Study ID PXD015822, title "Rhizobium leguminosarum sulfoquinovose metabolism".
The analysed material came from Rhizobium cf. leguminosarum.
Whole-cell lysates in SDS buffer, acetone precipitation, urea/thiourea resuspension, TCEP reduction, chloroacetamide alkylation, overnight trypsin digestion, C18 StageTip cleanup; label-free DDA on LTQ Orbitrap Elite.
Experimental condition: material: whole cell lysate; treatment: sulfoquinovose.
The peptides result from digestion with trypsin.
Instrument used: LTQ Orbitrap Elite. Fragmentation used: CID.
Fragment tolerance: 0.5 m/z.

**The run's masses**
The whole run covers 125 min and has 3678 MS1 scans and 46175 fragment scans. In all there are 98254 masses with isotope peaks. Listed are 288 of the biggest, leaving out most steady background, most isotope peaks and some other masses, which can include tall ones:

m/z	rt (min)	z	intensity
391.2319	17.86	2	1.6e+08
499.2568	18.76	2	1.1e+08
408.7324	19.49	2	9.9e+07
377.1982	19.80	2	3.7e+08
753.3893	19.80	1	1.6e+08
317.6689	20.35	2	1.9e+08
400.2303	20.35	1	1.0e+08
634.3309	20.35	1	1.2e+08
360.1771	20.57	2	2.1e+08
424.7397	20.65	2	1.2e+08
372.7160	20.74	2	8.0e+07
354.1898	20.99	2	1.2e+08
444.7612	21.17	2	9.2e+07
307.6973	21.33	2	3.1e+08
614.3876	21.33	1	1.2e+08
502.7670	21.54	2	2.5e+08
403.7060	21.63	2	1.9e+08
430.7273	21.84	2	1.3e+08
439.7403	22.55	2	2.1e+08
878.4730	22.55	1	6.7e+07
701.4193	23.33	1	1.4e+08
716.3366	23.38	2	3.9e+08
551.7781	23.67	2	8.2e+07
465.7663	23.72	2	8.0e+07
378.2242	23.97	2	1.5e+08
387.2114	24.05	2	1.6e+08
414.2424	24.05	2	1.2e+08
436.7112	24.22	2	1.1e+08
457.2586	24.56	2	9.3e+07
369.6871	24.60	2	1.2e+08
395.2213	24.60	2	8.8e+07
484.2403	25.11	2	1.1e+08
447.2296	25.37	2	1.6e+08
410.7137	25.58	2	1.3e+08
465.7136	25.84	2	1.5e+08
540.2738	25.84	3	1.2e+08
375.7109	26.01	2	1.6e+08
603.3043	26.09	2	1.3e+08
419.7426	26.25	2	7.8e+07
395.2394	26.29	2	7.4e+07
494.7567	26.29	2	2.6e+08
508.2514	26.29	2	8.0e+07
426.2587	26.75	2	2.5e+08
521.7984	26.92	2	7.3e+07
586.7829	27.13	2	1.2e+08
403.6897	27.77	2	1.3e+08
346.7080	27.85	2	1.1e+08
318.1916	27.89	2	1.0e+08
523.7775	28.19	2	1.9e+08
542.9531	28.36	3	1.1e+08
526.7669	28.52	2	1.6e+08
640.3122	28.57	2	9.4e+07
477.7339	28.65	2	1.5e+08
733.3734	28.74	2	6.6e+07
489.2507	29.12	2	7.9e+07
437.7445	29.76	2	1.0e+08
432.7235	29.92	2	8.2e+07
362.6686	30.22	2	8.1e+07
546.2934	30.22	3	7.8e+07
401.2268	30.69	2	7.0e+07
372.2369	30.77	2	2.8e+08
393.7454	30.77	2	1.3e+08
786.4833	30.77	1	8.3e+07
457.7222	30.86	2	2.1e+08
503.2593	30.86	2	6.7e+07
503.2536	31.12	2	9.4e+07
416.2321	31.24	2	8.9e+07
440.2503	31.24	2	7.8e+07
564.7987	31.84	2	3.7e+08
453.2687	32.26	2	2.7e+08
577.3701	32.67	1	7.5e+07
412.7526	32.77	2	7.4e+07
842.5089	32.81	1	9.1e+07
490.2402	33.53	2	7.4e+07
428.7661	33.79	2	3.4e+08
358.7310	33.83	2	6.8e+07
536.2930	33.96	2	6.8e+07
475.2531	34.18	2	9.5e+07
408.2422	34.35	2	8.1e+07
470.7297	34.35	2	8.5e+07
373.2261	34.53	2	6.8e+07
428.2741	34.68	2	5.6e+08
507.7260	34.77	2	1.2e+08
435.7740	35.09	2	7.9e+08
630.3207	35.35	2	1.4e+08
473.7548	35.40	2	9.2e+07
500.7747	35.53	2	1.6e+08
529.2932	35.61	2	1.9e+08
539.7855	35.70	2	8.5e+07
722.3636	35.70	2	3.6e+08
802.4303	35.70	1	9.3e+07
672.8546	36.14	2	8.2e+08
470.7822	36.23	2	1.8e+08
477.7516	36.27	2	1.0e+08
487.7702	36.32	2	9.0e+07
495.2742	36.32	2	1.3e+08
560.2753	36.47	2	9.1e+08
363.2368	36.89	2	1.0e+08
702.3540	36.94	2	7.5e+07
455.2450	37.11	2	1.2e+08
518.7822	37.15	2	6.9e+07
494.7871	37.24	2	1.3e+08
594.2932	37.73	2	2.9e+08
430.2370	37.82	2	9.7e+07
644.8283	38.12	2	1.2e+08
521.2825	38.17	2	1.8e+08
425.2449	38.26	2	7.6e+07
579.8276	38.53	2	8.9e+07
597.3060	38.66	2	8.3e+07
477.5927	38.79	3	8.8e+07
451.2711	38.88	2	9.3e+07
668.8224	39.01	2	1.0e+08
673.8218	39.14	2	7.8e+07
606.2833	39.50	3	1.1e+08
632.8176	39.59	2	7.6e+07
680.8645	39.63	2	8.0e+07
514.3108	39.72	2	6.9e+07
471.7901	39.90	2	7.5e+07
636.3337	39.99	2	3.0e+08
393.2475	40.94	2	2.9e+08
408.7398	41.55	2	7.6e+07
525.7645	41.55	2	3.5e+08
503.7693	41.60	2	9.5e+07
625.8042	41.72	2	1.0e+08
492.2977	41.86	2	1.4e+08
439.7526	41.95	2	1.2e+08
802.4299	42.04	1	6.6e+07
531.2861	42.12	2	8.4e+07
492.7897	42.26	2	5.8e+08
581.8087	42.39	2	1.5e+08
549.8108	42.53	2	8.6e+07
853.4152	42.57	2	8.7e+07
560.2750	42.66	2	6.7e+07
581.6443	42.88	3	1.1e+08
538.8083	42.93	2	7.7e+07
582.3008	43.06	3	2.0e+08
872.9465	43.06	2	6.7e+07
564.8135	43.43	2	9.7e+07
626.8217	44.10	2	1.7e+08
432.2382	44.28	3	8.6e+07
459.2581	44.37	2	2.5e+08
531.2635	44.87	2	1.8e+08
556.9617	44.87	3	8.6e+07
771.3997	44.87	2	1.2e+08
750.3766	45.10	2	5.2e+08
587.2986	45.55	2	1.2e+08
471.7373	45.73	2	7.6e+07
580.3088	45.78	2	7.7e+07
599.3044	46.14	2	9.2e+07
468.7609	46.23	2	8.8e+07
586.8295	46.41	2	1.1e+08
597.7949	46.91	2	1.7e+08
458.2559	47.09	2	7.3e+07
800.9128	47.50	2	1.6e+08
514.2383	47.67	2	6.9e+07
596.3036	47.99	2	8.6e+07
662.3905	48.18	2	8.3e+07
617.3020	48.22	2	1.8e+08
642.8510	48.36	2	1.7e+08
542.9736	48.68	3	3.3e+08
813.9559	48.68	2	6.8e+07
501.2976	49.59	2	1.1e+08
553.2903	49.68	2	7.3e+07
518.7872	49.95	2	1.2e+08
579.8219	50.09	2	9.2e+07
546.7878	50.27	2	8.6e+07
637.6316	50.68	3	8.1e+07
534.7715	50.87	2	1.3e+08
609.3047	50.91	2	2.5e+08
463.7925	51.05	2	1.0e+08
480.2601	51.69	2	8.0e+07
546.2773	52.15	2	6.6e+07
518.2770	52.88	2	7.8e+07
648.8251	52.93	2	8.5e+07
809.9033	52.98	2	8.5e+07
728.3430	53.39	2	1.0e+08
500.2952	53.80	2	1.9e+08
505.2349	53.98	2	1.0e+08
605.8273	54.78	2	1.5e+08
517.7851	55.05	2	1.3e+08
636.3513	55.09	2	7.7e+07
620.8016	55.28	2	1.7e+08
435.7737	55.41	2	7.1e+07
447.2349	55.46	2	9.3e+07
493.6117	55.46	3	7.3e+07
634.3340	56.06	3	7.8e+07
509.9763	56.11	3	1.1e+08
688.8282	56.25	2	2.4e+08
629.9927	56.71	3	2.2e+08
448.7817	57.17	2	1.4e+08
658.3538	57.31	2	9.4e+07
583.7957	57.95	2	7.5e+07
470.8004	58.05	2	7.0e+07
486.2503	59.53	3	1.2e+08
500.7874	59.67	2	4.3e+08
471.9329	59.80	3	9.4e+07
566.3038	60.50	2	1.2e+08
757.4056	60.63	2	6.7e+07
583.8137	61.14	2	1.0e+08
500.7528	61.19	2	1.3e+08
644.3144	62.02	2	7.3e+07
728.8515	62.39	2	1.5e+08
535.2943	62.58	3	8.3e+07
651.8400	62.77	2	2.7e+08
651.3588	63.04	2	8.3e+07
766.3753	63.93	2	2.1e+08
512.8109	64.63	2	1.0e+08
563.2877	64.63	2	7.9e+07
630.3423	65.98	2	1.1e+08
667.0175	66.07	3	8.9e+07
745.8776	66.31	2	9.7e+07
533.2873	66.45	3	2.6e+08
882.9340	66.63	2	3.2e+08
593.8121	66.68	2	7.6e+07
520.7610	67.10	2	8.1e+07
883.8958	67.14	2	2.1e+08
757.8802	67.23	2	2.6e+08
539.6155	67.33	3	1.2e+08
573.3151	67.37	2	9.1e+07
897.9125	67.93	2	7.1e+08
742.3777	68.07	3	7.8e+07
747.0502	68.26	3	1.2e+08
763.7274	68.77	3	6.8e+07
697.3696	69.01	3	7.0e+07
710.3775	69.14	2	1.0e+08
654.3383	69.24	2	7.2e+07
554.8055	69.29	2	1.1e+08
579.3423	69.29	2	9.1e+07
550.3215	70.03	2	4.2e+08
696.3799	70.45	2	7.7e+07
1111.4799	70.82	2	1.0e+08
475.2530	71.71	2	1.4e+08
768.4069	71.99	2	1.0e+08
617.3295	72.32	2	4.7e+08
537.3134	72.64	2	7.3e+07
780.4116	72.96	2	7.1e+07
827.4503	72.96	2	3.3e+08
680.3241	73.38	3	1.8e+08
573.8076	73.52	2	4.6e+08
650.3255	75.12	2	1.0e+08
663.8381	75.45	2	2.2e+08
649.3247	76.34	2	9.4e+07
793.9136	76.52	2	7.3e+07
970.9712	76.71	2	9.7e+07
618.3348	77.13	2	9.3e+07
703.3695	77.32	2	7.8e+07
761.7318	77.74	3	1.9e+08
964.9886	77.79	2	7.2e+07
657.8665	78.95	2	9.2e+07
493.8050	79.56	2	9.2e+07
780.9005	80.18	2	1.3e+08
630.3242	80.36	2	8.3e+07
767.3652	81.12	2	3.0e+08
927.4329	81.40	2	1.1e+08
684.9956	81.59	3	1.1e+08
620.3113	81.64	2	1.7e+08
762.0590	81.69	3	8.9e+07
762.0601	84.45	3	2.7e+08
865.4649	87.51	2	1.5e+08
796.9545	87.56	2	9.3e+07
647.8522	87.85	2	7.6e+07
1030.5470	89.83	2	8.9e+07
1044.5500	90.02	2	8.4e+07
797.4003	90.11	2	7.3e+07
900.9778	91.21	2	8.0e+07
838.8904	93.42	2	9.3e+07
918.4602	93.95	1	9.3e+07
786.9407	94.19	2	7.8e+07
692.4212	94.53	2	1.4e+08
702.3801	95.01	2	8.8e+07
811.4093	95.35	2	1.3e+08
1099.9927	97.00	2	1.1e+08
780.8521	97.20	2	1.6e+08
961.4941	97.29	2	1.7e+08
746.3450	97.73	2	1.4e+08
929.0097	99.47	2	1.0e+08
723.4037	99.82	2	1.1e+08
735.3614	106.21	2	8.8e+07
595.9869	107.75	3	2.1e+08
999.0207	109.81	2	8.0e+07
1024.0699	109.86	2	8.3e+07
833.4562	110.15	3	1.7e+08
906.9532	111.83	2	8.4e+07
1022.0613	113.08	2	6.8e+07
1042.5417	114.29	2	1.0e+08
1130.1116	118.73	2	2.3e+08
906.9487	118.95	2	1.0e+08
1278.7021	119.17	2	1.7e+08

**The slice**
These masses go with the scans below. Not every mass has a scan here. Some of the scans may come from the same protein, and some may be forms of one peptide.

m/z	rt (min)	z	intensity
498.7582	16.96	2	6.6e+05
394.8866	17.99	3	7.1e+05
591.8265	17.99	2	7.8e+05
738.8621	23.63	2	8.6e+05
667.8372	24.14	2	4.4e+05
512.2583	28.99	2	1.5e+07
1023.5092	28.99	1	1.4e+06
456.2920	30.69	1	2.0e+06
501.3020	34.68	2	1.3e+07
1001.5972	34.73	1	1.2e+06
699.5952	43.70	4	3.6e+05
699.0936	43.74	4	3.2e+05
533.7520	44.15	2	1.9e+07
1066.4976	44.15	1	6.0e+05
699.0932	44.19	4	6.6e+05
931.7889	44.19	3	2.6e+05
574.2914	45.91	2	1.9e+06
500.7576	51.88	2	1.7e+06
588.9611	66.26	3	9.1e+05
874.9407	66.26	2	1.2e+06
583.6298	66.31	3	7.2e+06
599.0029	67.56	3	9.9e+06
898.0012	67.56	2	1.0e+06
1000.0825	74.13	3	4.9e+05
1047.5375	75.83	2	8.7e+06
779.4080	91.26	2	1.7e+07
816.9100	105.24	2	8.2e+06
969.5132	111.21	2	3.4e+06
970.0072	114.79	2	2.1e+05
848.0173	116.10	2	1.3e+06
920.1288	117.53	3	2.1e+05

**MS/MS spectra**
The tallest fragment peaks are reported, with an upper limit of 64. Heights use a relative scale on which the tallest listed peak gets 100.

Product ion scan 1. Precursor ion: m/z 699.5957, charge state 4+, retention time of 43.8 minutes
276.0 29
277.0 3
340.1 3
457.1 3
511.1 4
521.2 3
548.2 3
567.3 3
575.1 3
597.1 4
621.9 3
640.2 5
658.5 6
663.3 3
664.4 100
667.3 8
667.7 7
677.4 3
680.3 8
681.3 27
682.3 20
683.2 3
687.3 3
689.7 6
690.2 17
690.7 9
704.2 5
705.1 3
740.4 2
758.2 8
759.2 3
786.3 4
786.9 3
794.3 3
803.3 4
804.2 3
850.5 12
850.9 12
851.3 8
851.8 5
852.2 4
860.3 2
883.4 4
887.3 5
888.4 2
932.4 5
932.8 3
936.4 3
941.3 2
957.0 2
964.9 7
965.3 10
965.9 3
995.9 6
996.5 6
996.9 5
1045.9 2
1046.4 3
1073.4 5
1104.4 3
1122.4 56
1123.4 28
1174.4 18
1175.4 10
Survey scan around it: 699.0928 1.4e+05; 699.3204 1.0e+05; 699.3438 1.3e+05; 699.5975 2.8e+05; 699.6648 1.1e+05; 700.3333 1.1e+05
Annotation:
704.2 → y6
803.3 → y7
965.3 → y18²⁺
521.2 → b5
794.3 → b8
850.5 → b18²⁺
995.9 → b20²⁺
664.4 → b20³⁺
1174.4 → b23²⁺
705.1 → y6 iso1
Likeliest peptide: HANVVSGEAGGITQHIGAYQVEQN(deam)GQK isolated at M+2
Reliability: 0.80
Source protein: Translation initiation factor IF-2 (infB, A0A7Y2RAA5, Rhizobium laguerreae), if the peptide is right

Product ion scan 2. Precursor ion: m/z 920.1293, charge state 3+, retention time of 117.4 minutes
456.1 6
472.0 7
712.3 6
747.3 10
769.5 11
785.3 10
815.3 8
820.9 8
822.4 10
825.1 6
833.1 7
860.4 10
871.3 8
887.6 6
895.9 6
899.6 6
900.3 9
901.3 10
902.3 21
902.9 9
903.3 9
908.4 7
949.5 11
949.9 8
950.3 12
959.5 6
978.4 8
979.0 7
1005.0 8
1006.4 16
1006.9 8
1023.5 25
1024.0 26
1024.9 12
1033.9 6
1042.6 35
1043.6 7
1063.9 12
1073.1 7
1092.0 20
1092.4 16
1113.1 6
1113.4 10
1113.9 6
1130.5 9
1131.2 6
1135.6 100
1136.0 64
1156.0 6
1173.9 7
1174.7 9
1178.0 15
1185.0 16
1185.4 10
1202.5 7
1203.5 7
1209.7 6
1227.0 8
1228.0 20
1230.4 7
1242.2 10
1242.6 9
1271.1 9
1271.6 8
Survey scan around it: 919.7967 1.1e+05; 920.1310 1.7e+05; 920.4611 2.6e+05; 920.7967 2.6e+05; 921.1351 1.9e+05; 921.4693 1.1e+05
Annotation:
747.3 → y7
860.4 → y8
959.5 → y9
1202.5 → y12
825.1 → y16²⁺
1209.7 → b10
900.3 → b16²⁺
950.3 → b17²⁺
1006.4 → b18²⁺
1063.9 → b19²⁺
1178.0 → b21²⁺
1228.0 → b22²⁺
1271.1 → b23²⁺
1136.0 → y21-H2O²⁺
Likeliest peptide: N(deam)QLLQHEVFVESMGGEVLDVEVSAK
Reliability: 0.50
Lower-ranked matches: NQLLQHEVFVESMGGEVLDVEVSAK isolated at M+1 - 0.20
Deamidation and a 13C precursor both add about 1 Da.
Source protein: Translation initiation factor IF-2 (infB, A0A7Y2RAA5, Rhizobium laguerreae), if the peptide is right

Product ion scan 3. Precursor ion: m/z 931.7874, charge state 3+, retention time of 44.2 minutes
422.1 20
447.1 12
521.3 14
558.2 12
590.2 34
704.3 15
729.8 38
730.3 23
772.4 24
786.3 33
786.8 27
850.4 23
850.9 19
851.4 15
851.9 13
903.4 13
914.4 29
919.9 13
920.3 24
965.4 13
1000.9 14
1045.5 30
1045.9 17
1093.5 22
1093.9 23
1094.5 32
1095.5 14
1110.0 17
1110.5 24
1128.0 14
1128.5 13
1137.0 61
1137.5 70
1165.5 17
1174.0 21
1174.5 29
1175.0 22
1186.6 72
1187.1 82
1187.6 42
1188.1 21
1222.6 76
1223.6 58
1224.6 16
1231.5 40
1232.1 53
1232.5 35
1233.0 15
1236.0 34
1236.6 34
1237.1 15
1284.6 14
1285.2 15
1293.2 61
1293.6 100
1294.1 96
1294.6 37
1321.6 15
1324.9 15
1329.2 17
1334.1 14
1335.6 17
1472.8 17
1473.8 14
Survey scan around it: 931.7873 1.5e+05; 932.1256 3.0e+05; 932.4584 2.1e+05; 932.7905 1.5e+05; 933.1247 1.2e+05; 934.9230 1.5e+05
Annotation:
447.1 → y4
704.3 → y6
1094.5 → y9
1165.5 → y10
1222.6 → y11
1335.6 → y12
1472.8 → y13
965.4 → y18²⁺
1000.9 → y19²⁺
1093.9 → y21²⁺
1137.5 → y22²⁺
1186.6 → y23²⁺
1236.0 → y24²⁺
1293.6 → y25²⁺
422.1 → b4
521.3 → b5
1321.6 → b14
730.3 → b15²⁺
786.3 → b16²⁺
850.4 → b18²⁺
1045.5 → b21²⁺
1110.5 → b22²⁺
1174.5 → b23²⁺
1231.5 → b24²⁺
558.2 → y5-NH3
914.4 → y8-NH3
1095.5 → y9 iso1
1223.6 → y11 iso1
1473.8 → y13 iso1
Likeliest peptide: HANVVSGEAGGITQHIGAYQVEQN(deam)GQK
Reliability: 0.95
Source protein: Translation initiation factor IF-2 (infB, A0A7Y2RAA5, Rhizobium laguerreae)

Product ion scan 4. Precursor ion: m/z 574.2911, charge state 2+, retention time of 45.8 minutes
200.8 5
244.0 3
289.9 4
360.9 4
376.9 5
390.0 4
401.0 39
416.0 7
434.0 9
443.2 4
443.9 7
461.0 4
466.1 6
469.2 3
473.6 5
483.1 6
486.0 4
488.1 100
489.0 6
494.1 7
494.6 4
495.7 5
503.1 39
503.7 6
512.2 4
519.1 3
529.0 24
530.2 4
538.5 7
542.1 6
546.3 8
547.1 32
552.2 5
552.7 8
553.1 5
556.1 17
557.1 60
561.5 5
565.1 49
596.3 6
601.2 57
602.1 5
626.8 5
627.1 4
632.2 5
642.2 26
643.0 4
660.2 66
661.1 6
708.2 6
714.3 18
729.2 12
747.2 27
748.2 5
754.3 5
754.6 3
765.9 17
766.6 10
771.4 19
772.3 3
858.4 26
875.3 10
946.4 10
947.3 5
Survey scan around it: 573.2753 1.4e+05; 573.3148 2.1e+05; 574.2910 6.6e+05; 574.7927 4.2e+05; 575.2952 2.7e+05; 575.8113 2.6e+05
Annotation:
401.0 → y3
488.1 → y4
601.2 → y5
714.3 → y6
771.4 → y7
858.4 → y8
503.1 → y9²⁺
289.9 → b3
434.0 → b5
547.1 → b6
660.2 → b7
747.2 → b8
754.3 → y7-NH3
416.0 → b5-H2O
529.0 → b6-H2O
642.2 → b7-H2O
729.2 → b8-H2O
519.1 → a6
632.2 → a7
565.1 → precursor-H2O²⁺
489.0 → y4 iso1
530.2 → b6-H2O iso1
602.1 → y5 iso1
643.0 → b7-H2O iso1
661.1 → b7 iso1
748.2 → b8 iso1
772.3 → y7 iso1
Likeliest peptide: AAM(ox)SGLLSPER
Reliability: 0.99
Source protein: Translation initiation factor IF-2 (infB, A0A7Y2RAA5, Rhizobium laguerreae)

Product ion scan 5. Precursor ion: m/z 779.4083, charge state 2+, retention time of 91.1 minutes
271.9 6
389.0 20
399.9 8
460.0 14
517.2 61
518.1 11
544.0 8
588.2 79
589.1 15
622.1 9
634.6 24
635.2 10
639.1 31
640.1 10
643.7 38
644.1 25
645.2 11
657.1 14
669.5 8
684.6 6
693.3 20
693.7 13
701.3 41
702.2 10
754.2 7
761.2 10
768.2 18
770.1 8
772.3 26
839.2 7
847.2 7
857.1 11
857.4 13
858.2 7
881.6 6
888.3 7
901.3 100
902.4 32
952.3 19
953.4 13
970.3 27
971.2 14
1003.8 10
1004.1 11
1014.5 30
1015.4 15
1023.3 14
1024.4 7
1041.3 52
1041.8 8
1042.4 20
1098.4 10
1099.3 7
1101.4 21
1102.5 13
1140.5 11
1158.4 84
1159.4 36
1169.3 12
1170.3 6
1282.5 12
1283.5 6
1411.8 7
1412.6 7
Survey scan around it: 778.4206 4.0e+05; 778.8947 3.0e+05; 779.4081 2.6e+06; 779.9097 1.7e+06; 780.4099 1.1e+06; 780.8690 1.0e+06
Annotation:
389.0 → y3
460.0 → y4
517.2 → y5
588.2 → y6
701.3 → y7
772.3 → y8
901.3 → y9
1014.5 → y10
1101.4 → y11
1158.4 → y12
643.7 → y13²⁺
693.3 → y14²⁺
271.9 → b3
399.9 → b4
544.0 → b6
657.1 → b7
857.4 → b9
970.3 → b10
1041.3 → b11
1098.4 → b12
1169.3 → b13
1282.5 → b14
754.2 → y8-H2O
1140.5 → y12-H2O
639.1 → b7-H2O
768.2 → b8-H2O
839.2 → b9-H2O
952.3 → b10-H2O
1023.3 → b11-H2O
770.1 → precursor-H2O²⁺
518.1 → y5 iso1
589.1 → y6 iso1
702.2 → y7 iso1
858.2 → b9 iso1
902.4 → y9 iso1
953.4 → b10-H2O iso1
971.2 → b10 iso1
1015.4 → y10 iso1
1099.3 → b12 iso1
1102.5 → y11 iso1
1159.4 → y12 iso1
1170.3 → b13 iso1
1283.5 → b14 iso1
Likeliest peptide: GDVQGSIEAIAGALEK
Reliability: 0.99
Source protein: Translation initiation factor IF-2 (infB, A0A7Y2RAA5, Rhizobium laguerreae)

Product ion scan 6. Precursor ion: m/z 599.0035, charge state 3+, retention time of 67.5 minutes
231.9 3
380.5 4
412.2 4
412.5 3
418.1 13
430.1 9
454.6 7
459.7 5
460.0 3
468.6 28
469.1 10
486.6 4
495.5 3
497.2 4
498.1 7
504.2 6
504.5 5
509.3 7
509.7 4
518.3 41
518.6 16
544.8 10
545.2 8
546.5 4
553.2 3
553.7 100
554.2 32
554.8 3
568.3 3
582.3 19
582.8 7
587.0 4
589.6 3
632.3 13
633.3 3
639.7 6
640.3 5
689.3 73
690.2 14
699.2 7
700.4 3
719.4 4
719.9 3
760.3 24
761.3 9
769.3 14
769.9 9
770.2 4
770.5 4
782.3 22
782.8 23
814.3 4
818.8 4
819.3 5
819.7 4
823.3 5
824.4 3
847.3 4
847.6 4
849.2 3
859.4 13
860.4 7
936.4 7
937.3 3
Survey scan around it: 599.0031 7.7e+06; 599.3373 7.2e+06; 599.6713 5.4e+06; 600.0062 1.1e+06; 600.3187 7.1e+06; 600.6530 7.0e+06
Annotation:
418.1 → y3
632.3 → y5
689.3 → y6
760.3 → y7
859.4 → y8
430.1 → y8²⁺
412.2 → b8²⁺
936.4 → b9
468.6 → b9²⁺
518.3 → b10²⁺
553.7 → b11²⁺
782.8 → b15²⁺
544.8 → b11-H2O²⁺
582.3 → b6 or b12²⁺
633.3 → y5 iso1
690.2 → y6 iso1
761.3 → y7 iso1
860.4 → y8 iso1
937.3 → b9 iso1
Likeliest peptide: GTLRPGQIIVAGDVWGR
Reliability: 0.99
Source protein: Translation initiation factor IF-2 (infB, A0A7Y2RAA5, Rhizobium laguerreae)

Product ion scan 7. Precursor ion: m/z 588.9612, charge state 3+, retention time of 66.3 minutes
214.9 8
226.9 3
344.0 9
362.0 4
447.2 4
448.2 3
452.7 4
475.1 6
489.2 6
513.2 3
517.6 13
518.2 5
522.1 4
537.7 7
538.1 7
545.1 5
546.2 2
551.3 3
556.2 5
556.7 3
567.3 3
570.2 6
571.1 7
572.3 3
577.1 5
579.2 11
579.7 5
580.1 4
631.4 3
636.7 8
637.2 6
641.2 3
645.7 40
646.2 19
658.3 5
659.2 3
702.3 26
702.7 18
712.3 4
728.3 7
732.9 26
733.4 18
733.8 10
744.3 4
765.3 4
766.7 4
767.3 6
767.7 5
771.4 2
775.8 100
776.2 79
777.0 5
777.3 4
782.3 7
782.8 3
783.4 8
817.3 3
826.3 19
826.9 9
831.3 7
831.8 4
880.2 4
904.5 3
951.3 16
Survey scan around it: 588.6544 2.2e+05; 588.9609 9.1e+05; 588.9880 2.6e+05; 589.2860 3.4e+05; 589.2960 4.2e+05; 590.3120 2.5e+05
Annotation:
641.2 → y5
712.3 → y6
783.4 → y7
645.7 → y12²⁺
702.3 → y13²⁺
775.8 → y14²⁺
517.6 → y14³⁺
826.3 → y15²⁺
475.1 → b4
765.3 → y7-H2O
636.7 → b12²⁺ or y12-H2O²⁺
Likeliest peptide: ITFIDTPGHAAFTAM(ox)R
Reliability: 0.99
Source protein: Translation initiation factor IF-2 (infB, A0A7Y2RAA5, Rhizobium laguerreae)

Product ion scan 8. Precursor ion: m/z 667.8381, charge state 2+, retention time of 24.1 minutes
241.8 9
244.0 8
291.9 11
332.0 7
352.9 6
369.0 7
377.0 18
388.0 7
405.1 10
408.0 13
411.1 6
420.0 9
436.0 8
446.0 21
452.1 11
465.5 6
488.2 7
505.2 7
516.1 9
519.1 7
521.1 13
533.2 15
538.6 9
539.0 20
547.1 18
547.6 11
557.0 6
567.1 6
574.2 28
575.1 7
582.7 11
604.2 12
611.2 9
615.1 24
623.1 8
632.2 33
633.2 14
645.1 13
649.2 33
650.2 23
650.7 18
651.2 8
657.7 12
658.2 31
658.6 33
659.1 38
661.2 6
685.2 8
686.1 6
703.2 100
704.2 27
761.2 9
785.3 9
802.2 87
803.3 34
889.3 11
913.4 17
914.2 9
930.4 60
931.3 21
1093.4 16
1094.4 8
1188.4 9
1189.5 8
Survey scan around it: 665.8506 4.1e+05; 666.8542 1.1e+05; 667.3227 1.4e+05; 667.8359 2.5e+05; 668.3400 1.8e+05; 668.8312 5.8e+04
Annotation:
332.0 → y3
446.0 → y4
574.2 → y5
703.2 → y6
802.2 → y7
930.4 → y8
1093.4 → y9
547.1 → y9²⁺
582.7 → y10²⁺
611.2 → y11²⁺
405.1 → b4
533.2 → b5
632.2 → b6
761.2 → b7
889.3 → b8
1188.4 → b11
685.2 → y6-H2O
785.3 → y7-NH3
913.4 → y8-NH3
516.1 → b5-NH3
377.0 → a4
505.2 → a5
604.2 → a6
659.1 → precursor-H2O²⁺
575.1 → y5 iso1
633.2 → b6 iso1
704.2 → y6 iso1
803.3 → y7 iso1
914.2 → y8-NH3 iso1
931.3 → y8 iso1
1094.4 → y9 iso1
1189.5 → b11 iso1
Likeliest peptide: IGAYQVEQNGQK
Reliability: 0.99
Source protein: Translation initiation factor IF-2 (infB, A0A7Y2RAA5, Rhizobium laguerreae)

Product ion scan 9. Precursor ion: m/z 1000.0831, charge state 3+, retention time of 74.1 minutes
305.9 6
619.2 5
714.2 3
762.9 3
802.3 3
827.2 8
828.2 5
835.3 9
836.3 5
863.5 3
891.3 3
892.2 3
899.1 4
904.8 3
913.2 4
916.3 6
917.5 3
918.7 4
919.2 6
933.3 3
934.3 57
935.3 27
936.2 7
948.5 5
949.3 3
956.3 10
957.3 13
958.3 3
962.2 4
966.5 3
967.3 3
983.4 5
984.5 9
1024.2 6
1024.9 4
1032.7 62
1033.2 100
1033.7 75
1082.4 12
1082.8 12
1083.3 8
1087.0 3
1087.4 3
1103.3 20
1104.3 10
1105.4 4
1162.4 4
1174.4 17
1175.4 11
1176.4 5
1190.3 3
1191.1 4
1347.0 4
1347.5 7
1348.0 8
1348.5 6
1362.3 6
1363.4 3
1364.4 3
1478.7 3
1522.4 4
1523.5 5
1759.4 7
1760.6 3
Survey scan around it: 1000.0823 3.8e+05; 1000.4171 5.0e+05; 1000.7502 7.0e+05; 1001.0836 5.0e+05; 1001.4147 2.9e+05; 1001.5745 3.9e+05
Annotation:
827.2 → y6
956.3 → y7
1103.3 → y8
1174.4 → y9
1522.4 → y12
918.7 → y15²⁺
984.5 → y16²⁺
1033.2 → y17²⁺
1082.8 → y18²⁺
1190.3 → y20²⁺
619.2 → b5
835.3 → b7
934.3 → b8
1162.4 → b10
1347.5 → b12
948.5 → b17²⁺
1347.0 → b23²⁺
916.3 → b8-H2O
828.2 → y6 iso1
836.3 → b7 iso1
917.5 → b8-H2O iso1
935.3 → b8 iso1
1104.3 → y8 iso1
1175.4 → y9 iso1
Likeliest peptide: FKDEVSEVPMGQEC(cam)GMAFENYEDMR
Reliability: 0.99
Source protein: Translation initiation factor IF-2 (infB, A0A7Y2RAA5, Rhizobium laguerreae)

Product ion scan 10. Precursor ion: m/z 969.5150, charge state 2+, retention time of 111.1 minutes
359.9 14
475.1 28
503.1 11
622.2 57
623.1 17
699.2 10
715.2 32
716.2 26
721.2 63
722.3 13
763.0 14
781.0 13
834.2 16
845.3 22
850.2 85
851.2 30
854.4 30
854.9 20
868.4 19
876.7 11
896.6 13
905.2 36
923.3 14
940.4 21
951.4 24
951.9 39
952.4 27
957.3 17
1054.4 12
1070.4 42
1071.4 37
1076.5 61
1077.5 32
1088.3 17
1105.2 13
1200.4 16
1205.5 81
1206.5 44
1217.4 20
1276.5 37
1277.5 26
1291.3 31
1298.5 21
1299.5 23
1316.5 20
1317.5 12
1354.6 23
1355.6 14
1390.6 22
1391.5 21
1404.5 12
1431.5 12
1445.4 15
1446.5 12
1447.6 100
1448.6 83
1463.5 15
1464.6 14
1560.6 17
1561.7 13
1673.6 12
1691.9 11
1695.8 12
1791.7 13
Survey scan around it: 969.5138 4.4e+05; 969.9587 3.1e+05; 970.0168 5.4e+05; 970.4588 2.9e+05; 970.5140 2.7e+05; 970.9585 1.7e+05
Annotation:
475.1 → y4
622.2 → y5
721.2 → y6
850.2 → y7
1076.5 → y9
1205.5 → y10
1276.5 → y11
1390.6 → y12
1447.6 → y13
781.0 → y14²⁺
854.4 → y15²⁺
905.2 → y16²⁺
1088.3 → b10
1217.4 → b11
1316.5 → b12
1463.5 → b13
1791.7 → b16
715.2 → b7-H2O
957.3 → b9-H2O
1070.4 → b10-H2O
1200.4 → b11-NH3
1298.5 → b12-H2O
1299.5 → b12-NH3
1673.6 → b15-NH3
845.3 → b8-NH3 or y15-H2O²⁺
1560.6 → b14-NH3 or y14
623.1 → y5 iso1
722.3 → y6 iso1
851.2 → y7 iso1
1077.5 → y9 iso1
1206.5 → y10 iso1
1277.5 → y11 iso1
1317.5 → b12 iso1
1391.5 → y12 iso1
1448.6 → y13 iso1
1464.6 → b13 iso1
Likeliest peptide: ETFIGNAEILEVFNITK
Reliability: 0.99
Source protein: Translation initiation factor IF-2 (infB, A0A7Y2RAA5, Rhizobium laguerreae)

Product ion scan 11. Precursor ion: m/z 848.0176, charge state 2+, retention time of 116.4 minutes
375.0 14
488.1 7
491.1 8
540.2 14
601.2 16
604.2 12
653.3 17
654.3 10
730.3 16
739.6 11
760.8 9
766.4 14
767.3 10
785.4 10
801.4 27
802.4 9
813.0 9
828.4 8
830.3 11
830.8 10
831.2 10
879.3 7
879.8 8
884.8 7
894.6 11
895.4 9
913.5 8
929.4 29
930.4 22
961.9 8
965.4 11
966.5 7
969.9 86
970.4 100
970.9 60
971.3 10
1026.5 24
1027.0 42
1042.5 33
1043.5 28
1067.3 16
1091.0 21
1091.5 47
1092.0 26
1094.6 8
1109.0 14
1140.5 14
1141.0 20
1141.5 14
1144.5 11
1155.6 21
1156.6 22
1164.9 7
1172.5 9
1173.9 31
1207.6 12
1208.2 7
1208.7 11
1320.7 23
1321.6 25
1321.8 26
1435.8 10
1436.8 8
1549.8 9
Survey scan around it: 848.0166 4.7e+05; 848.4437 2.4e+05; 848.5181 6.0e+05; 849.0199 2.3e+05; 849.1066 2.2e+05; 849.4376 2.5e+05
Annotation:
375.0 → y3
488.1 → y4
601.2 → y5
730.3 → y6
801.4 → y7
929.4 → y8
1042.5 → y9
1155.6 → y10
540.2 → b5
653.3 → b6
766.4 → b7
894.6 → b8
965.4 → b9
1094.6 → b10
1207.6 → b11
1320.7 → b12
1435.8 → b13
654.3 → b6 iso1
802.4 → y7 iso1
966.5 → b9 iso1
1436.8 → b13 iso1
Likeliest peptide: LLEAILLQAEILDLK
Reliability: 0.99
Source protein: Translation initiation factor IF-2 (infB, A0A7Y2RAA5, Rhizobium laguerreae)

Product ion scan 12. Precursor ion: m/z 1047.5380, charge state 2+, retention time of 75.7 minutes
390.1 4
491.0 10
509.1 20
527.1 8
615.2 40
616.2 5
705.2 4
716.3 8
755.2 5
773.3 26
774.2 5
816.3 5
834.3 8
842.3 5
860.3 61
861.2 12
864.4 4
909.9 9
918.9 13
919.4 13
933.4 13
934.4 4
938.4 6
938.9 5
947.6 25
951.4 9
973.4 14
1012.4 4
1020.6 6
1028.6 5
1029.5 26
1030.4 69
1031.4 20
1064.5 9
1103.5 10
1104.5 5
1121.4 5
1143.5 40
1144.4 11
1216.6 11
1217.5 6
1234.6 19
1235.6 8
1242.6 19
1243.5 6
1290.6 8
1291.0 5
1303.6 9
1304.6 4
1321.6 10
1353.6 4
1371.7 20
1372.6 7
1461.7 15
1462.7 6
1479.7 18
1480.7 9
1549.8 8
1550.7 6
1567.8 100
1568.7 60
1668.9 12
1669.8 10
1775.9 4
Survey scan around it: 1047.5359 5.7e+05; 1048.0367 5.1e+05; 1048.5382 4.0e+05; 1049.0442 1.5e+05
Annotation:
390.1 → y4
615.2 → y6
716.3 → y7
773.3 → y8
860.3 → y9
973.4 → y10
1030.4 → y11
1143.5 → y12
1242.6 → y13
1371.7 → y14
1567.8 → y16
1668.9 → y17
918.9 → y19²⁺
947.6 → y20²⁺
527.1 → b6
951.4 → b10
1064.5 → b11
1121.4 → b12
1234.6 → b13
1321.6 → b14
1479.7 → b16
1775.9 → b19
842.3 → y9-H2O
1012.4 → y11-H2O
1353.6 → y14-H2O
1549.8 → y16-H2O
938.4 → y20-H2O²⁺
509.1 → b6-H2O
705.2 → b8-H2O
834.3 → b9-H2O
933.4 → b10-H2O
1103.5 → b12-H2O
1216.6 → b13-H2O
1303.6 → b14-H2O
1461.7 → b16-H2O
616.2 → y6 iso1
774.2 → y8 iso1
861.2 → y9 iso1
1031.4 → y11 iso1
1104.5 → b12-H2O iso1
1144.4 → y12 iso1
1217.5 → b13-H2O iso1
1235.6 → b13 iso1
1243.5 → y13 iso1
1304.6 → b14-H2O iso1
1372.6 → y14 iso1
1480.7 → b16 iso1
1568.7 → y16 iso1
1669.8 → y17 iso1
Likeliest peptide: EAGPATPVEVLGLSGTPQAGDK
Reliability: 0.99
Source protein: Translation initiation factor IF-2 (infB, A0A7Y2RAA5, Rhizobium laguerreae)

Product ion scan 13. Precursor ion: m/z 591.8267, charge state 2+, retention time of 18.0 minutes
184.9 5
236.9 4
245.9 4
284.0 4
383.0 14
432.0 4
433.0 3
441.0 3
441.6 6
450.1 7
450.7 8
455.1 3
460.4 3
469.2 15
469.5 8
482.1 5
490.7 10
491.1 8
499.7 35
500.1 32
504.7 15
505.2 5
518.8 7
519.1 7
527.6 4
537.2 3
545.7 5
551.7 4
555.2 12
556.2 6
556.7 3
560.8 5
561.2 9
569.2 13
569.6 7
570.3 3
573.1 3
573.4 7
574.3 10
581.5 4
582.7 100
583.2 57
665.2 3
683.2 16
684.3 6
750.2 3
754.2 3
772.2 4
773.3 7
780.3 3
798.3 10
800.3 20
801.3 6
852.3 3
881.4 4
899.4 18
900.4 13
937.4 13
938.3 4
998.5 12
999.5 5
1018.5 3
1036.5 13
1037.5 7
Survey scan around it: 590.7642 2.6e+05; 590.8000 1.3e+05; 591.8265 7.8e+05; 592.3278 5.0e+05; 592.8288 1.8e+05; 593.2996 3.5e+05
Annotation:
383.0 → y3
555.2 → y5
683.2 → y6
798.3 → y7
899.4 → y8
450.1 → y8²⁺
998.5 → y9
499.7 → y9²⁺
800.3 → b8
937.4 → b9
469.2 → b9²⁺
1036.5 → b10
537.2 → y5-H2O
780.3 → y7-H2O
881.4 → y8-H2O
490.7 → y9-H2O²⁺
482.1 → b5-H2O
1018.5 → b10-H2O
582.7 → precursor-H2O²⁺
684.3 → y6 iso1
801.3 → b8 iso1
900.4 → y8 iso1
938.3 → b9 iso1
999.5 → y9 iso1
1037.5 → b10 iso1
Likeliest peptide: ALVTDKGDHVK
Reliability: 0.99
Source protein: Translation initiation factor IF-2 (infB, A0A7Y2RAA5, Rhizobium laguerreae)

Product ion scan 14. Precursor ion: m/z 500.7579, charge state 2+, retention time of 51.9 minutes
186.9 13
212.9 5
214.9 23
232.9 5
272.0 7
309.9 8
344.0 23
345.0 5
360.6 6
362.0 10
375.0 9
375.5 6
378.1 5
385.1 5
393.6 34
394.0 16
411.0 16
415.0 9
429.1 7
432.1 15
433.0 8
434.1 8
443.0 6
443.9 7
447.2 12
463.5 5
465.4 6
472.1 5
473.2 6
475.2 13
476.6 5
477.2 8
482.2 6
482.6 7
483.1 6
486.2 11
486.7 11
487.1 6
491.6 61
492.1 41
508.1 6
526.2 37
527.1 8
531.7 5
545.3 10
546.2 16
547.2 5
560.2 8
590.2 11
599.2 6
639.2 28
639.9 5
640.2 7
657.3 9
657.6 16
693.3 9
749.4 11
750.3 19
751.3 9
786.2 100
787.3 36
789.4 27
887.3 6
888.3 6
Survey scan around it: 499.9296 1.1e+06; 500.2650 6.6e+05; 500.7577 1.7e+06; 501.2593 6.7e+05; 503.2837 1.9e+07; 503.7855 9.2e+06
Annotation:
212.9 → y2
309.9 → y3
411.0 → y4
526.2 → y5
639.2 → y6
786.2 → y7
393.6 → y7²⁺
887.3 → y8
214.9 → b2
362.0 → b3
475.2 → b4
590.2 → b5
508.1 → y5-H2O
344.0 → b3-H2O
447.2 → a4
491.6 → precursor-H2O²⁺
527.1 → y5 iso1
787.3 → y7 iso1
Likeliest peptide: ITFIDTPGH
Reliability: 0.99
Source protein: Translation initiation factor IF-2 (infB, A0A7Y2RAA5, Rhizobium laguerreae)

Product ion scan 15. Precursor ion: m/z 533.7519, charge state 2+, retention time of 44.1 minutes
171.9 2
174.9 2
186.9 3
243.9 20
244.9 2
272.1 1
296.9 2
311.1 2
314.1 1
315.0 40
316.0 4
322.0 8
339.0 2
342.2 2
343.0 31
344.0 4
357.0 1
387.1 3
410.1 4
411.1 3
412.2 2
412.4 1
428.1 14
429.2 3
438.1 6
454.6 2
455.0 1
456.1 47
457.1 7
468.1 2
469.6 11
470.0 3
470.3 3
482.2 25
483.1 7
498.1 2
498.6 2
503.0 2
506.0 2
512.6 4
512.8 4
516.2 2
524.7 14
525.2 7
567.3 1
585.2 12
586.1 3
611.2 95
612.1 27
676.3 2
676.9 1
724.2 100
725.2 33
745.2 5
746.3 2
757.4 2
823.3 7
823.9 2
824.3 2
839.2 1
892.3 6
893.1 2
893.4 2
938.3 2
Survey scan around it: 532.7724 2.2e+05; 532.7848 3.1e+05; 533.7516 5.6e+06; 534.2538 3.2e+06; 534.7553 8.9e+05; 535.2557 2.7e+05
Annotation:
174.9 → y1
322.0 → y2
482.2 → y3
611.2 → y4
724.2 → y5
823.3 → y6
469.6 → y7²⁺
243.9 → b3
343.0 → b4
456.1 → b5
585.2 → b6
745.2 → b7
892.3 → b8
438.1 → b5-H2O
428.1 → a5
524.7 → precursor-H2O²⁺
457.1 → b5 iso1
483.1 → y3 iso1
586.1 → b6 iso1
612.1 → y4 iso1
725.2 → y5 iso1
746.3 → b7 iso1
Likeliest peptide: AGDVIEC(cam)FR
Reliability: 0.99
Source protein: Translation initiation factor IF-2 (infB, A0A7Y2RAA5, Rhizobium laguerreae)

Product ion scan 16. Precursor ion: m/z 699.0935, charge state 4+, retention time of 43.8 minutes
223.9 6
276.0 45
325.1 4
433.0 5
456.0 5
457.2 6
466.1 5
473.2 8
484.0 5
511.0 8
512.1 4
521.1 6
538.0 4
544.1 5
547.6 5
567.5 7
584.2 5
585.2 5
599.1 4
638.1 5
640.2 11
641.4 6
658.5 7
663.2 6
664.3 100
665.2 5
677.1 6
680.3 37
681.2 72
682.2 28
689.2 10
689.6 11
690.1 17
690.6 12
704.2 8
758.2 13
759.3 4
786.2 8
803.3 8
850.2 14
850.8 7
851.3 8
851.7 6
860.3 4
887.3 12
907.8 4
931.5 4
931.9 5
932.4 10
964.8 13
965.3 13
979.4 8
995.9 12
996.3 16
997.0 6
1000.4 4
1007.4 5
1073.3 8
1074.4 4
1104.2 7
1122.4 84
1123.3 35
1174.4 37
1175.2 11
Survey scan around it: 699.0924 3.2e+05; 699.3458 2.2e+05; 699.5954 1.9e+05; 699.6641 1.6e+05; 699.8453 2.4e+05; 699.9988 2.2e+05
The same neutral mass as scan 3, in a different charge state and at about the same time. Shared peaks include scan 3's b5, b18²⁺, b23²⁺ and y6.
Annotation:
704.2 → y6
803.3 → y7
931.5 → y8
964.8 → y18²⁺
521.1 → b5
979.4 → b11
850.2 → b18²⁺
932.4 → b19²⁺
996.3 → b20²⁺
664.3 → b20³⁺
1174.4 → b23²⁺
786.2 → b16²⁺ or y7-NH3
Likeliest peptide: HANVVSGEAGGITQHIGAYQVEQN(deam)GQK
Reliability: 0.80
Lower-ranked matches: HANVVSGEAGGITQHIGAYQVEQ(deam)NGQK - 0.05
The site of the modification is ambiguous.
Source protein: Translation initiation factor IF-2 (infB, A0A7Y2RAA5, Rhizobium laguerreae)

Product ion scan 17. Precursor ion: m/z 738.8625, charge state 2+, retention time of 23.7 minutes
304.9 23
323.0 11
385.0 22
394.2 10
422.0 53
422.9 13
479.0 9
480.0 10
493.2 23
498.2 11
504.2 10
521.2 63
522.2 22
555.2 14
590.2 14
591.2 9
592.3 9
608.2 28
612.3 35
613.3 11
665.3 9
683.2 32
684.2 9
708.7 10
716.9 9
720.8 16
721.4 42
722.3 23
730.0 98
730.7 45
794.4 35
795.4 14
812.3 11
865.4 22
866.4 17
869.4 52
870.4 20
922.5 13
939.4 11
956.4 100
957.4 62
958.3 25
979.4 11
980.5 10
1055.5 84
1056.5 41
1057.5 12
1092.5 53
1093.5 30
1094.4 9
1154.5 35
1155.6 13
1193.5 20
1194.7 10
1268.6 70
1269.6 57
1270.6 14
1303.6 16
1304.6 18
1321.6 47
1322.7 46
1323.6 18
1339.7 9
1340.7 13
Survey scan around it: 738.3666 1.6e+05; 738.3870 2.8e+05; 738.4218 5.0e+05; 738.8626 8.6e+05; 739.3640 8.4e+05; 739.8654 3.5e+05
Against scan 3, the neutral mass is about 1316.63 Da lighter. Recurring here: scan 3's b4, b5 and b14.
Annotation:
385.0 → y3
498.2 → y4
555.2 → y5
612.3 → y6
683.2 → y7
812.3 → y8
869.4 → y9
956.4 → y10
1055.5 → y11
1154.5 → y12
1268.6 → y13
1339.7 → y14
323.0 → b3
422.0 → b4
521.2 → b5
608.2 → b6
665.3 → b7
794.4 → b8
865.4 → b9
922.5 → b10
979.4 → b11
1092.5 → b12
1193.5 → b13
1321.6 → b14
939.4 → y10-NH3
504.2 → b5-NH3
590.2 → b6-H2O
1303.6 → b14-H2O
1304.6 → b14-NH3
394.2 → a4
493.2 → a5
730.0 → precursor-H2O²⁺
422.9 → b4 iso1
522.2 → b5 iso1
613.3 → y6 iso1
684.2 → y7 iso1
795.4 → b8 iso1
870.4 → y9 iso1
957.4 → y10 iso1
1056.5 → y11 iso1
1093.5 → b12 iso1
1155.6 → y12 iso1
1194.7 → b13 iso1
1269.6 → y13 iso1
1322.7 → b14 iso1
Likeliest peptide: HANVVSGEAGGITQH
Reliability: 0.99
Source protein: Translation initiation factor IF-2 (infB, A0A7Y2RAA5, Rhizobium laguerreae)

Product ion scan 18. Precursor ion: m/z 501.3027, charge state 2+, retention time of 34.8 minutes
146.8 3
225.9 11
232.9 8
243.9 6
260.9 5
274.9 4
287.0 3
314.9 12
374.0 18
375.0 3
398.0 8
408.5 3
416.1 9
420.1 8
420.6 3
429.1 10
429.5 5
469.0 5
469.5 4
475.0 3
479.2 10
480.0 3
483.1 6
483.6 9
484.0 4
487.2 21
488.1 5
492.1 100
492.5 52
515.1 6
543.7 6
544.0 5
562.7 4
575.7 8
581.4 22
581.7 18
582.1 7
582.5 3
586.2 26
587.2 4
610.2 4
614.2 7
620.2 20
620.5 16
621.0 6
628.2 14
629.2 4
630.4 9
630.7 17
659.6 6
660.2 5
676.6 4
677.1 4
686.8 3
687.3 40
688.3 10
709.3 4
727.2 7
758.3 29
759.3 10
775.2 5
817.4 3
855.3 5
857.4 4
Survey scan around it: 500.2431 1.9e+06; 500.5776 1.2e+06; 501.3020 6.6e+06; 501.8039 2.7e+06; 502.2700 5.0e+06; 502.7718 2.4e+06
Annotation:
374.0 → y3
487.2 → y4
586.2 → y5
687.3 → y6
758.3 → y7
857.4 → y8
429.1 → y8²⁺
243.9 → b3
314.9 → b4
416.1 → b5
515.1 → b6
628.2 → b7
727.2 → b8
855.3 → b9
225.9 → b3-H2O
398.0 → b5-H2O
610.2 → b7-H2O
709.3 → b8-H2O
287.0 → a4
492.1 → precursor-H2O²⁺
375.0 → y3 iso1
488.1 → y4 iso1
587.2 → y5 iso1
629.2 → b7 iso1
688.3 → y6 iso1
759.3 → y7 iso1
Likeliest peptide: GSVATVLVQK
Reliability: 0.99
Source protein: Translation initiation factor IF-2 (infB, A0A7Y2RAA5, Rhizobium laguerreae)

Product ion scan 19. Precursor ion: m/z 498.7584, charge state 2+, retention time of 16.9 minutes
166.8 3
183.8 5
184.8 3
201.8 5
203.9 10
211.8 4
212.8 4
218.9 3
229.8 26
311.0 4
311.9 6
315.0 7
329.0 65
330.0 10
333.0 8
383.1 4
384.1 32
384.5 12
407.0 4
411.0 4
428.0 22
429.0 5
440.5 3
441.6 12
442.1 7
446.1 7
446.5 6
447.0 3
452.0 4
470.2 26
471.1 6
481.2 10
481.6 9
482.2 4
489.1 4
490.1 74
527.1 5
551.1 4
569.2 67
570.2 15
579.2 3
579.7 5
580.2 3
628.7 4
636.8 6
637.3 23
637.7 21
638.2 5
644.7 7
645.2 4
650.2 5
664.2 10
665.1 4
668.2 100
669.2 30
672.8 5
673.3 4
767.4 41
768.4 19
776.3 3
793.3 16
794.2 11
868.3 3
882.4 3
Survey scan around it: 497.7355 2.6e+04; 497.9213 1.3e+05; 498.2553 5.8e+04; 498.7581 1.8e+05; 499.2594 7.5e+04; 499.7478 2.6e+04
Annotation:
203.9 → y2
333.0 → y3
470.2 → y4
569.2 → y5
668.2 → y6
767.4 → y7
384.1 → y7²⁺
882.4 → y8
441.6 → y8²⁺
229.8 → b2
329.0 → b3
428.0 → b4
527.1 → b5
664.2 → b6
793.3 → b7
315.0 → y3-H2O
452.0 → y4-H2O
551.1 → y5-H2O
650.2 → y6-H2O
311.0 → b3-H2O
411.0 → b4-NH3
776.3 → b7-NH3
429.0 → b4 iso1
471.1 → y4 iso1
570.2 → y5 iso1
665.1 → b6 iso1
669.2 → y6 iso1
768.4 → y7 iso1
Likeliest peptide: NDVVVHEGK
Reliability: 0.99
Source protein: Translation initiation factor IF-2 (infB, A0A7Y2RAA5, Rhizobium laguerreae)

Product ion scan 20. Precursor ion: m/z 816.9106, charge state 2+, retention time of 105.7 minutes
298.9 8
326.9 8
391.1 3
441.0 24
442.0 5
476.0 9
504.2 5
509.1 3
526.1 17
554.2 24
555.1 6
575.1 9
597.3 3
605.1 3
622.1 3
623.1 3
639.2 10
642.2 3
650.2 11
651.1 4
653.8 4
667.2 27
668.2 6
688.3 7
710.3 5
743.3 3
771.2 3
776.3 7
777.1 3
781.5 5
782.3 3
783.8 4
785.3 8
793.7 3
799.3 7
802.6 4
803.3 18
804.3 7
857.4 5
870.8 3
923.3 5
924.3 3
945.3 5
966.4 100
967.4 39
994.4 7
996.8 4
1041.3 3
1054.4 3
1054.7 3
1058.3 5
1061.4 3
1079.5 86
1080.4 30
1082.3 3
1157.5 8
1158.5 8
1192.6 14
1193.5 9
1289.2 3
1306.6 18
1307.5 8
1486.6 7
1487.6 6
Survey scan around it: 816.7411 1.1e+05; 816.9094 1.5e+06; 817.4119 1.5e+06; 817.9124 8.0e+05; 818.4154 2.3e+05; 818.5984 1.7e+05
Annotation:
476.0 → y4
575.1 → y5
688.3 → y6
803.3 → y7
966.4 → y8
1079.5 → y9
1192.6 → y10
1306.6 → y11
653.8 → y11²⁺
326.9 → b2
441.0 → b3
554.2 → b4
667.2 → b5
945.3 → b7
1058.3 → b8
1157.5 → b9
1486.6 → b12
785.3 → y7-H2O
1061.4 → y9-H2O
650.2 → b5-NH3
1041.3 → b8-NH3
298.9 → a2
526.1 → a4
639.2 → a5
442.0 → b3 iso1
555.1 → b4 iso1
651.1 → b5-NH3 iso1
668.2 → b5 iso1
804.3 → y7 iso1
967.4 → y8 iso1
1080.4 → y9 iso1
1193.5 → y10 iso1
1307.5 → y11 iso1
1487.6 → b12 iso1
Likeliest peptide: YYNIIYDLVDDVK
Reliability: 0.99
Source protein: Translation initiation factor IF-2 (infB, A0A7Y2RAA5, Rhizobium laguerreae)

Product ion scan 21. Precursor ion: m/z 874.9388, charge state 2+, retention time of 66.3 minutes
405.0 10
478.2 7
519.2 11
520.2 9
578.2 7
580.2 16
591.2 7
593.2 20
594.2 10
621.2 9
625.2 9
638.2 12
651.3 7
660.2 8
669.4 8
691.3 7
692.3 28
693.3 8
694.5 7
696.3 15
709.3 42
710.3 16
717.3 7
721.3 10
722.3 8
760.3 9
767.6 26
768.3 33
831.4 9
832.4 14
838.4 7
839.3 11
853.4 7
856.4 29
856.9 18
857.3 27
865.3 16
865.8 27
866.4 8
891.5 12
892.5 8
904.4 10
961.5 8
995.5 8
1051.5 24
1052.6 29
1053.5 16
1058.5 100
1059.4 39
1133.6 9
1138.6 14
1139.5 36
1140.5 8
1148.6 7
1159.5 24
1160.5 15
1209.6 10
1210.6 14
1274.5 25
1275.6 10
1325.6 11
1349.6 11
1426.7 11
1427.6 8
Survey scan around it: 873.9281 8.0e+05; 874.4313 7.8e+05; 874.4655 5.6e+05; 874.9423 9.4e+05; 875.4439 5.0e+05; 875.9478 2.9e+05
Relative to scan 7, the neutral mass is about 16.00 Da lighter. Moved by the same mass, divided by the ion's charge: that scan's y5 to 625.2, y6 to 696.3, y14²⁺ to 768.3.
Annotation:
478.2 → y4
625.2 → y5
696.3 → y6
904.4 → y8
961.5 → y9
1058.5 → y10
1159.5 → y11
580.2 → y11²⁺
1274.5 → y12
768.3 → y14²⁺
691.3 → b6
760.3 → a7
865.8 → precursor-H2O²⁺
1059.4 → y10 iso1
1160.5 → y11 iso1
1275.6 → y12 iso1
Likeliest peptide: ITFIDTPGHAAFTAMR
Reliability: 0.99
Source protein: Translation initiation factor IF-2 (infB, A0A7Y2RAA5, Rhizobium laguerreae)

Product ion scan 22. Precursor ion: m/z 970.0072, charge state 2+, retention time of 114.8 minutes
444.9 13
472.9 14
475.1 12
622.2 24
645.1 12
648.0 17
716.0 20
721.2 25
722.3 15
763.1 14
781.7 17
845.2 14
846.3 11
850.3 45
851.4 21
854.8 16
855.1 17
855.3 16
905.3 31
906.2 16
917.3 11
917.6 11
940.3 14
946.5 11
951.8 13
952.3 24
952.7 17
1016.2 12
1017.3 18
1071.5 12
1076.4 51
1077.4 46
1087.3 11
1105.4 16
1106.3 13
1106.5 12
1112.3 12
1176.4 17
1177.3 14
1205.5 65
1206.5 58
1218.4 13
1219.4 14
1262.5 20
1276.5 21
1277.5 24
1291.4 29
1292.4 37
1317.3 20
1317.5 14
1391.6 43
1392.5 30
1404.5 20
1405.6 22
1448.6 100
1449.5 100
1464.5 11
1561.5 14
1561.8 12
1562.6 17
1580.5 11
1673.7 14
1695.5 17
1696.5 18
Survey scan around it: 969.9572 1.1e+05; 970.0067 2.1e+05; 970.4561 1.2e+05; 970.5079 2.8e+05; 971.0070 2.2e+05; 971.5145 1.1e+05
Relative to scan 10, the neutral mass is about 0.98 Da heavier. Shared peaks include that scan's y4, y5, y6, y7, y9, y10, y11 and y16²⁺.
Annotation:
475.1 → y4
622.2 → y5
721.2 → y6
850.3 → y7
1076.4 → y9
1205.5 → y10
1276.5 → y11
1391.6 → y12
1448.6 → y13
855.1 → y15²⁺
905.3 → y16²⁺
1218.4 → b11
1317.5 → b12
1464.5 → b13
645.1 → b6-H2O
845.2 → b8-H2O
1673.7 → b15-H2O
1561.5 → b14-NH3 or y14
722.3 → y6 iso1
851.4 → y7 iso1
1206.5 → y10 iso1
1392.5 → y12 iso1
1449.5 → y13 iso1
Likeliest peptide: ETFIGN(deam)AEILEVFNITK
Reliability: 0.95
Source protein: Translation initiation factor IF-2 (infB, A0A7Y2RAA5, Rhizobium laguerreae)

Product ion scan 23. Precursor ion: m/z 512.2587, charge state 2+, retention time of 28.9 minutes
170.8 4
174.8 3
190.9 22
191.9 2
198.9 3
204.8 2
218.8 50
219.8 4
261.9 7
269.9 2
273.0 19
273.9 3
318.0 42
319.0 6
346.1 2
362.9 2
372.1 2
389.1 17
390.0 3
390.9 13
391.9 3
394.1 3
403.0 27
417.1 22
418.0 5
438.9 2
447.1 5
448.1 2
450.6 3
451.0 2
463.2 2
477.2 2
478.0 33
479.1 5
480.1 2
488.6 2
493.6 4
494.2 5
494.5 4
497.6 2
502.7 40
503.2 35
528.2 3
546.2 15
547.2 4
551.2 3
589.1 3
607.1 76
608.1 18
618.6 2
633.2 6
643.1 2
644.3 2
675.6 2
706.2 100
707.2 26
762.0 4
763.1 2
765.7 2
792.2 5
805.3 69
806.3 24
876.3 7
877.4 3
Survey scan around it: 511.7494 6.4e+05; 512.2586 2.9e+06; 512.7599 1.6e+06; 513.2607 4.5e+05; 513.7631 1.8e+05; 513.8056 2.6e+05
Annotation:
174.8 → y1
261.9 → y2
390.9 → y3
478.0 → y4
607.1 → y5
706.2 → y6
805.3 → y7
403.0 → y7²⁺
876.3 → y8
218.8 → b2
318.0 → b3
417.1 → b4
546.2 → b5
633.2 → b6
589.1 → y5-H2O
528.2 → b5-H2O
190.9 → a2
389.1 → a4
503.2 → precursor-H2O²⁺
391.9 → y3 iso1
418.0 → b4 iso1
479.1 → y4 iso1
547.2 → b5 iso1
608.1 → y5 iso1
707.2 → y6 iso1
806.3 → y7 iso1
877.4 → y8 iso1
Likeliest peptide: FAVVESESR
Reliability: 0.99
Source protein: Translation initiation factor IF-2 (infB, A0A7Y2RAA5, Rhizobium laguerreae)

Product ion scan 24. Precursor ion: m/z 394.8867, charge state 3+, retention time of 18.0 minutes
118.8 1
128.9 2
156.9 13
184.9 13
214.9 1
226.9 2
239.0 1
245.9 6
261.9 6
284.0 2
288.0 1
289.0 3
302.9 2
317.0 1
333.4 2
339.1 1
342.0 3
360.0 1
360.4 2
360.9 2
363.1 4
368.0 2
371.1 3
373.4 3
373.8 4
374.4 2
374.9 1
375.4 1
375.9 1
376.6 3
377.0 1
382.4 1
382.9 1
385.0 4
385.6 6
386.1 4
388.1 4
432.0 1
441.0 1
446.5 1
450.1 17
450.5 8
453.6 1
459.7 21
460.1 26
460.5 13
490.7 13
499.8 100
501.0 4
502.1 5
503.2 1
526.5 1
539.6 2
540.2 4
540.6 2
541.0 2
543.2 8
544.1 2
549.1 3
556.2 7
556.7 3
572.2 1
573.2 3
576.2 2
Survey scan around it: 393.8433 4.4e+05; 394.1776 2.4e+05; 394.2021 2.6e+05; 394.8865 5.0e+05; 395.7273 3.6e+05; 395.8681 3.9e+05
Annotation:
245.9 → y2
342.0 → y6²⁺
450.1 → y8²⁺
499.8 → y9²⁺
556.2 → y10²⁺
184.9 → b2
385.0 → b4
490.7 → y9-H2O²⁺
460.1 → b9-H2O²⁺
156.9 → a2
Likeliest peptide: ALVTDKGDHVK
Reliability: 0.80
Source protein: Translation initiation factor IF-2 (infB, A0A7Y2RAA5, Rhizobium laguerreae), if the peptide is right

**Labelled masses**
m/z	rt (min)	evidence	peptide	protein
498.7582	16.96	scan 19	NDVVVHEGK	infB
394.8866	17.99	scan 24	ALVTDKGDHVK (uncertain)	infB, if the peptide is right
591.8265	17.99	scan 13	ALVTDKGDHVK	infB
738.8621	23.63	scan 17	HANVVSGEAGGITQH	infB
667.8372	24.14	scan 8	IGAYQVEQNGQK	infB
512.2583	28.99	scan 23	FAVVESESR	infB
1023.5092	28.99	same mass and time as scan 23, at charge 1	FAVVESESR	infB
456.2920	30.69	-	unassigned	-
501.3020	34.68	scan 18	GSVATVLVQK	infB
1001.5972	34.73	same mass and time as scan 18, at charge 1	GSVATVLVQK	infB
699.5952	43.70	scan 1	HANVVSGEAGGITQHIGAYQVEQN(deam)GQK isolated at M+2 (uncertain)	infB, if the peptide is right
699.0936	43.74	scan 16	HANVVSGEAGGITQHIGAYQVEQN(deam)GQK (site uncertain)	infB
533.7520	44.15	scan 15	AGDVIEC(cam)FR	infB
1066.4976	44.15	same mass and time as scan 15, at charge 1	AGDVIEC(cam)FR	infB
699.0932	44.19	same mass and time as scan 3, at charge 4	HANVVSGEAGGITQHIGAYQVEQN(deam)GQK	infB
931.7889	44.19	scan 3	HANVVSGEAGGITQHIGAYQVEQN(deam)GQK	infB
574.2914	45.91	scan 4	AAM(ox)SGLLSPER	infB
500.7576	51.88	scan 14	ITFIDTPGH	infB
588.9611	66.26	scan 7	ITFIDTPGHAAFTAM(ox)R	infB
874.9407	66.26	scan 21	ITFIDTPGHAAFTAMR	infB
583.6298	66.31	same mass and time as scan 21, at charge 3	ITFIDTPGHAAFTAMR	infB
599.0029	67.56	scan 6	GTLRPGQIIVAGDVWGR	infB
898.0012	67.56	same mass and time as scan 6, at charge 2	GTLRPGQIIVAGDVWGR	infB
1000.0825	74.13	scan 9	FKDEVSEVPMGQEC(cam)GMAFENYEDMR	infB
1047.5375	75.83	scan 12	EAGPATPVEVLGLSGTPQAGDK	infB
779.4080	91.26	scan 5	GDVQGSIEAIAGALEK	infB
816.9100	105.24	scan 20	YYNIIYDLVDDVK	infB
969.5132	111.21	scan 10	ETFIGNAEILEVFNITK	infB
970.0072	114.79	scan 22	ETFIGN(deam)AEILEVFNITK	infB
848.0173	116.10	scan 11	LLEAILLQAEILDLK	infB
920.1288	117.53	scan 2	N(deam)QLLQHEVFVESMGGEVLDVEVSAK (only a guess)	infB, if the peptide is right

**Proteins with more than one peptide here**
- Scans 3, 4, 5, 6, 7, 8, 9, 10, 11, 12, 13, 14, 15, 16, 17, 18, 19, 20, 21, 22 and 23: 18 peptides of Translation initiation factor IF-2 (infB, A0A7Y2RAA5, Rhizobium laguerreae). These scans cover residues 432-474, 563-577, 598-624, 627-668, 716-731, 788-811, 813-829, 854-862 and 869-902 of its 910 residues. Scans 1, 2 and 24 may belong here too.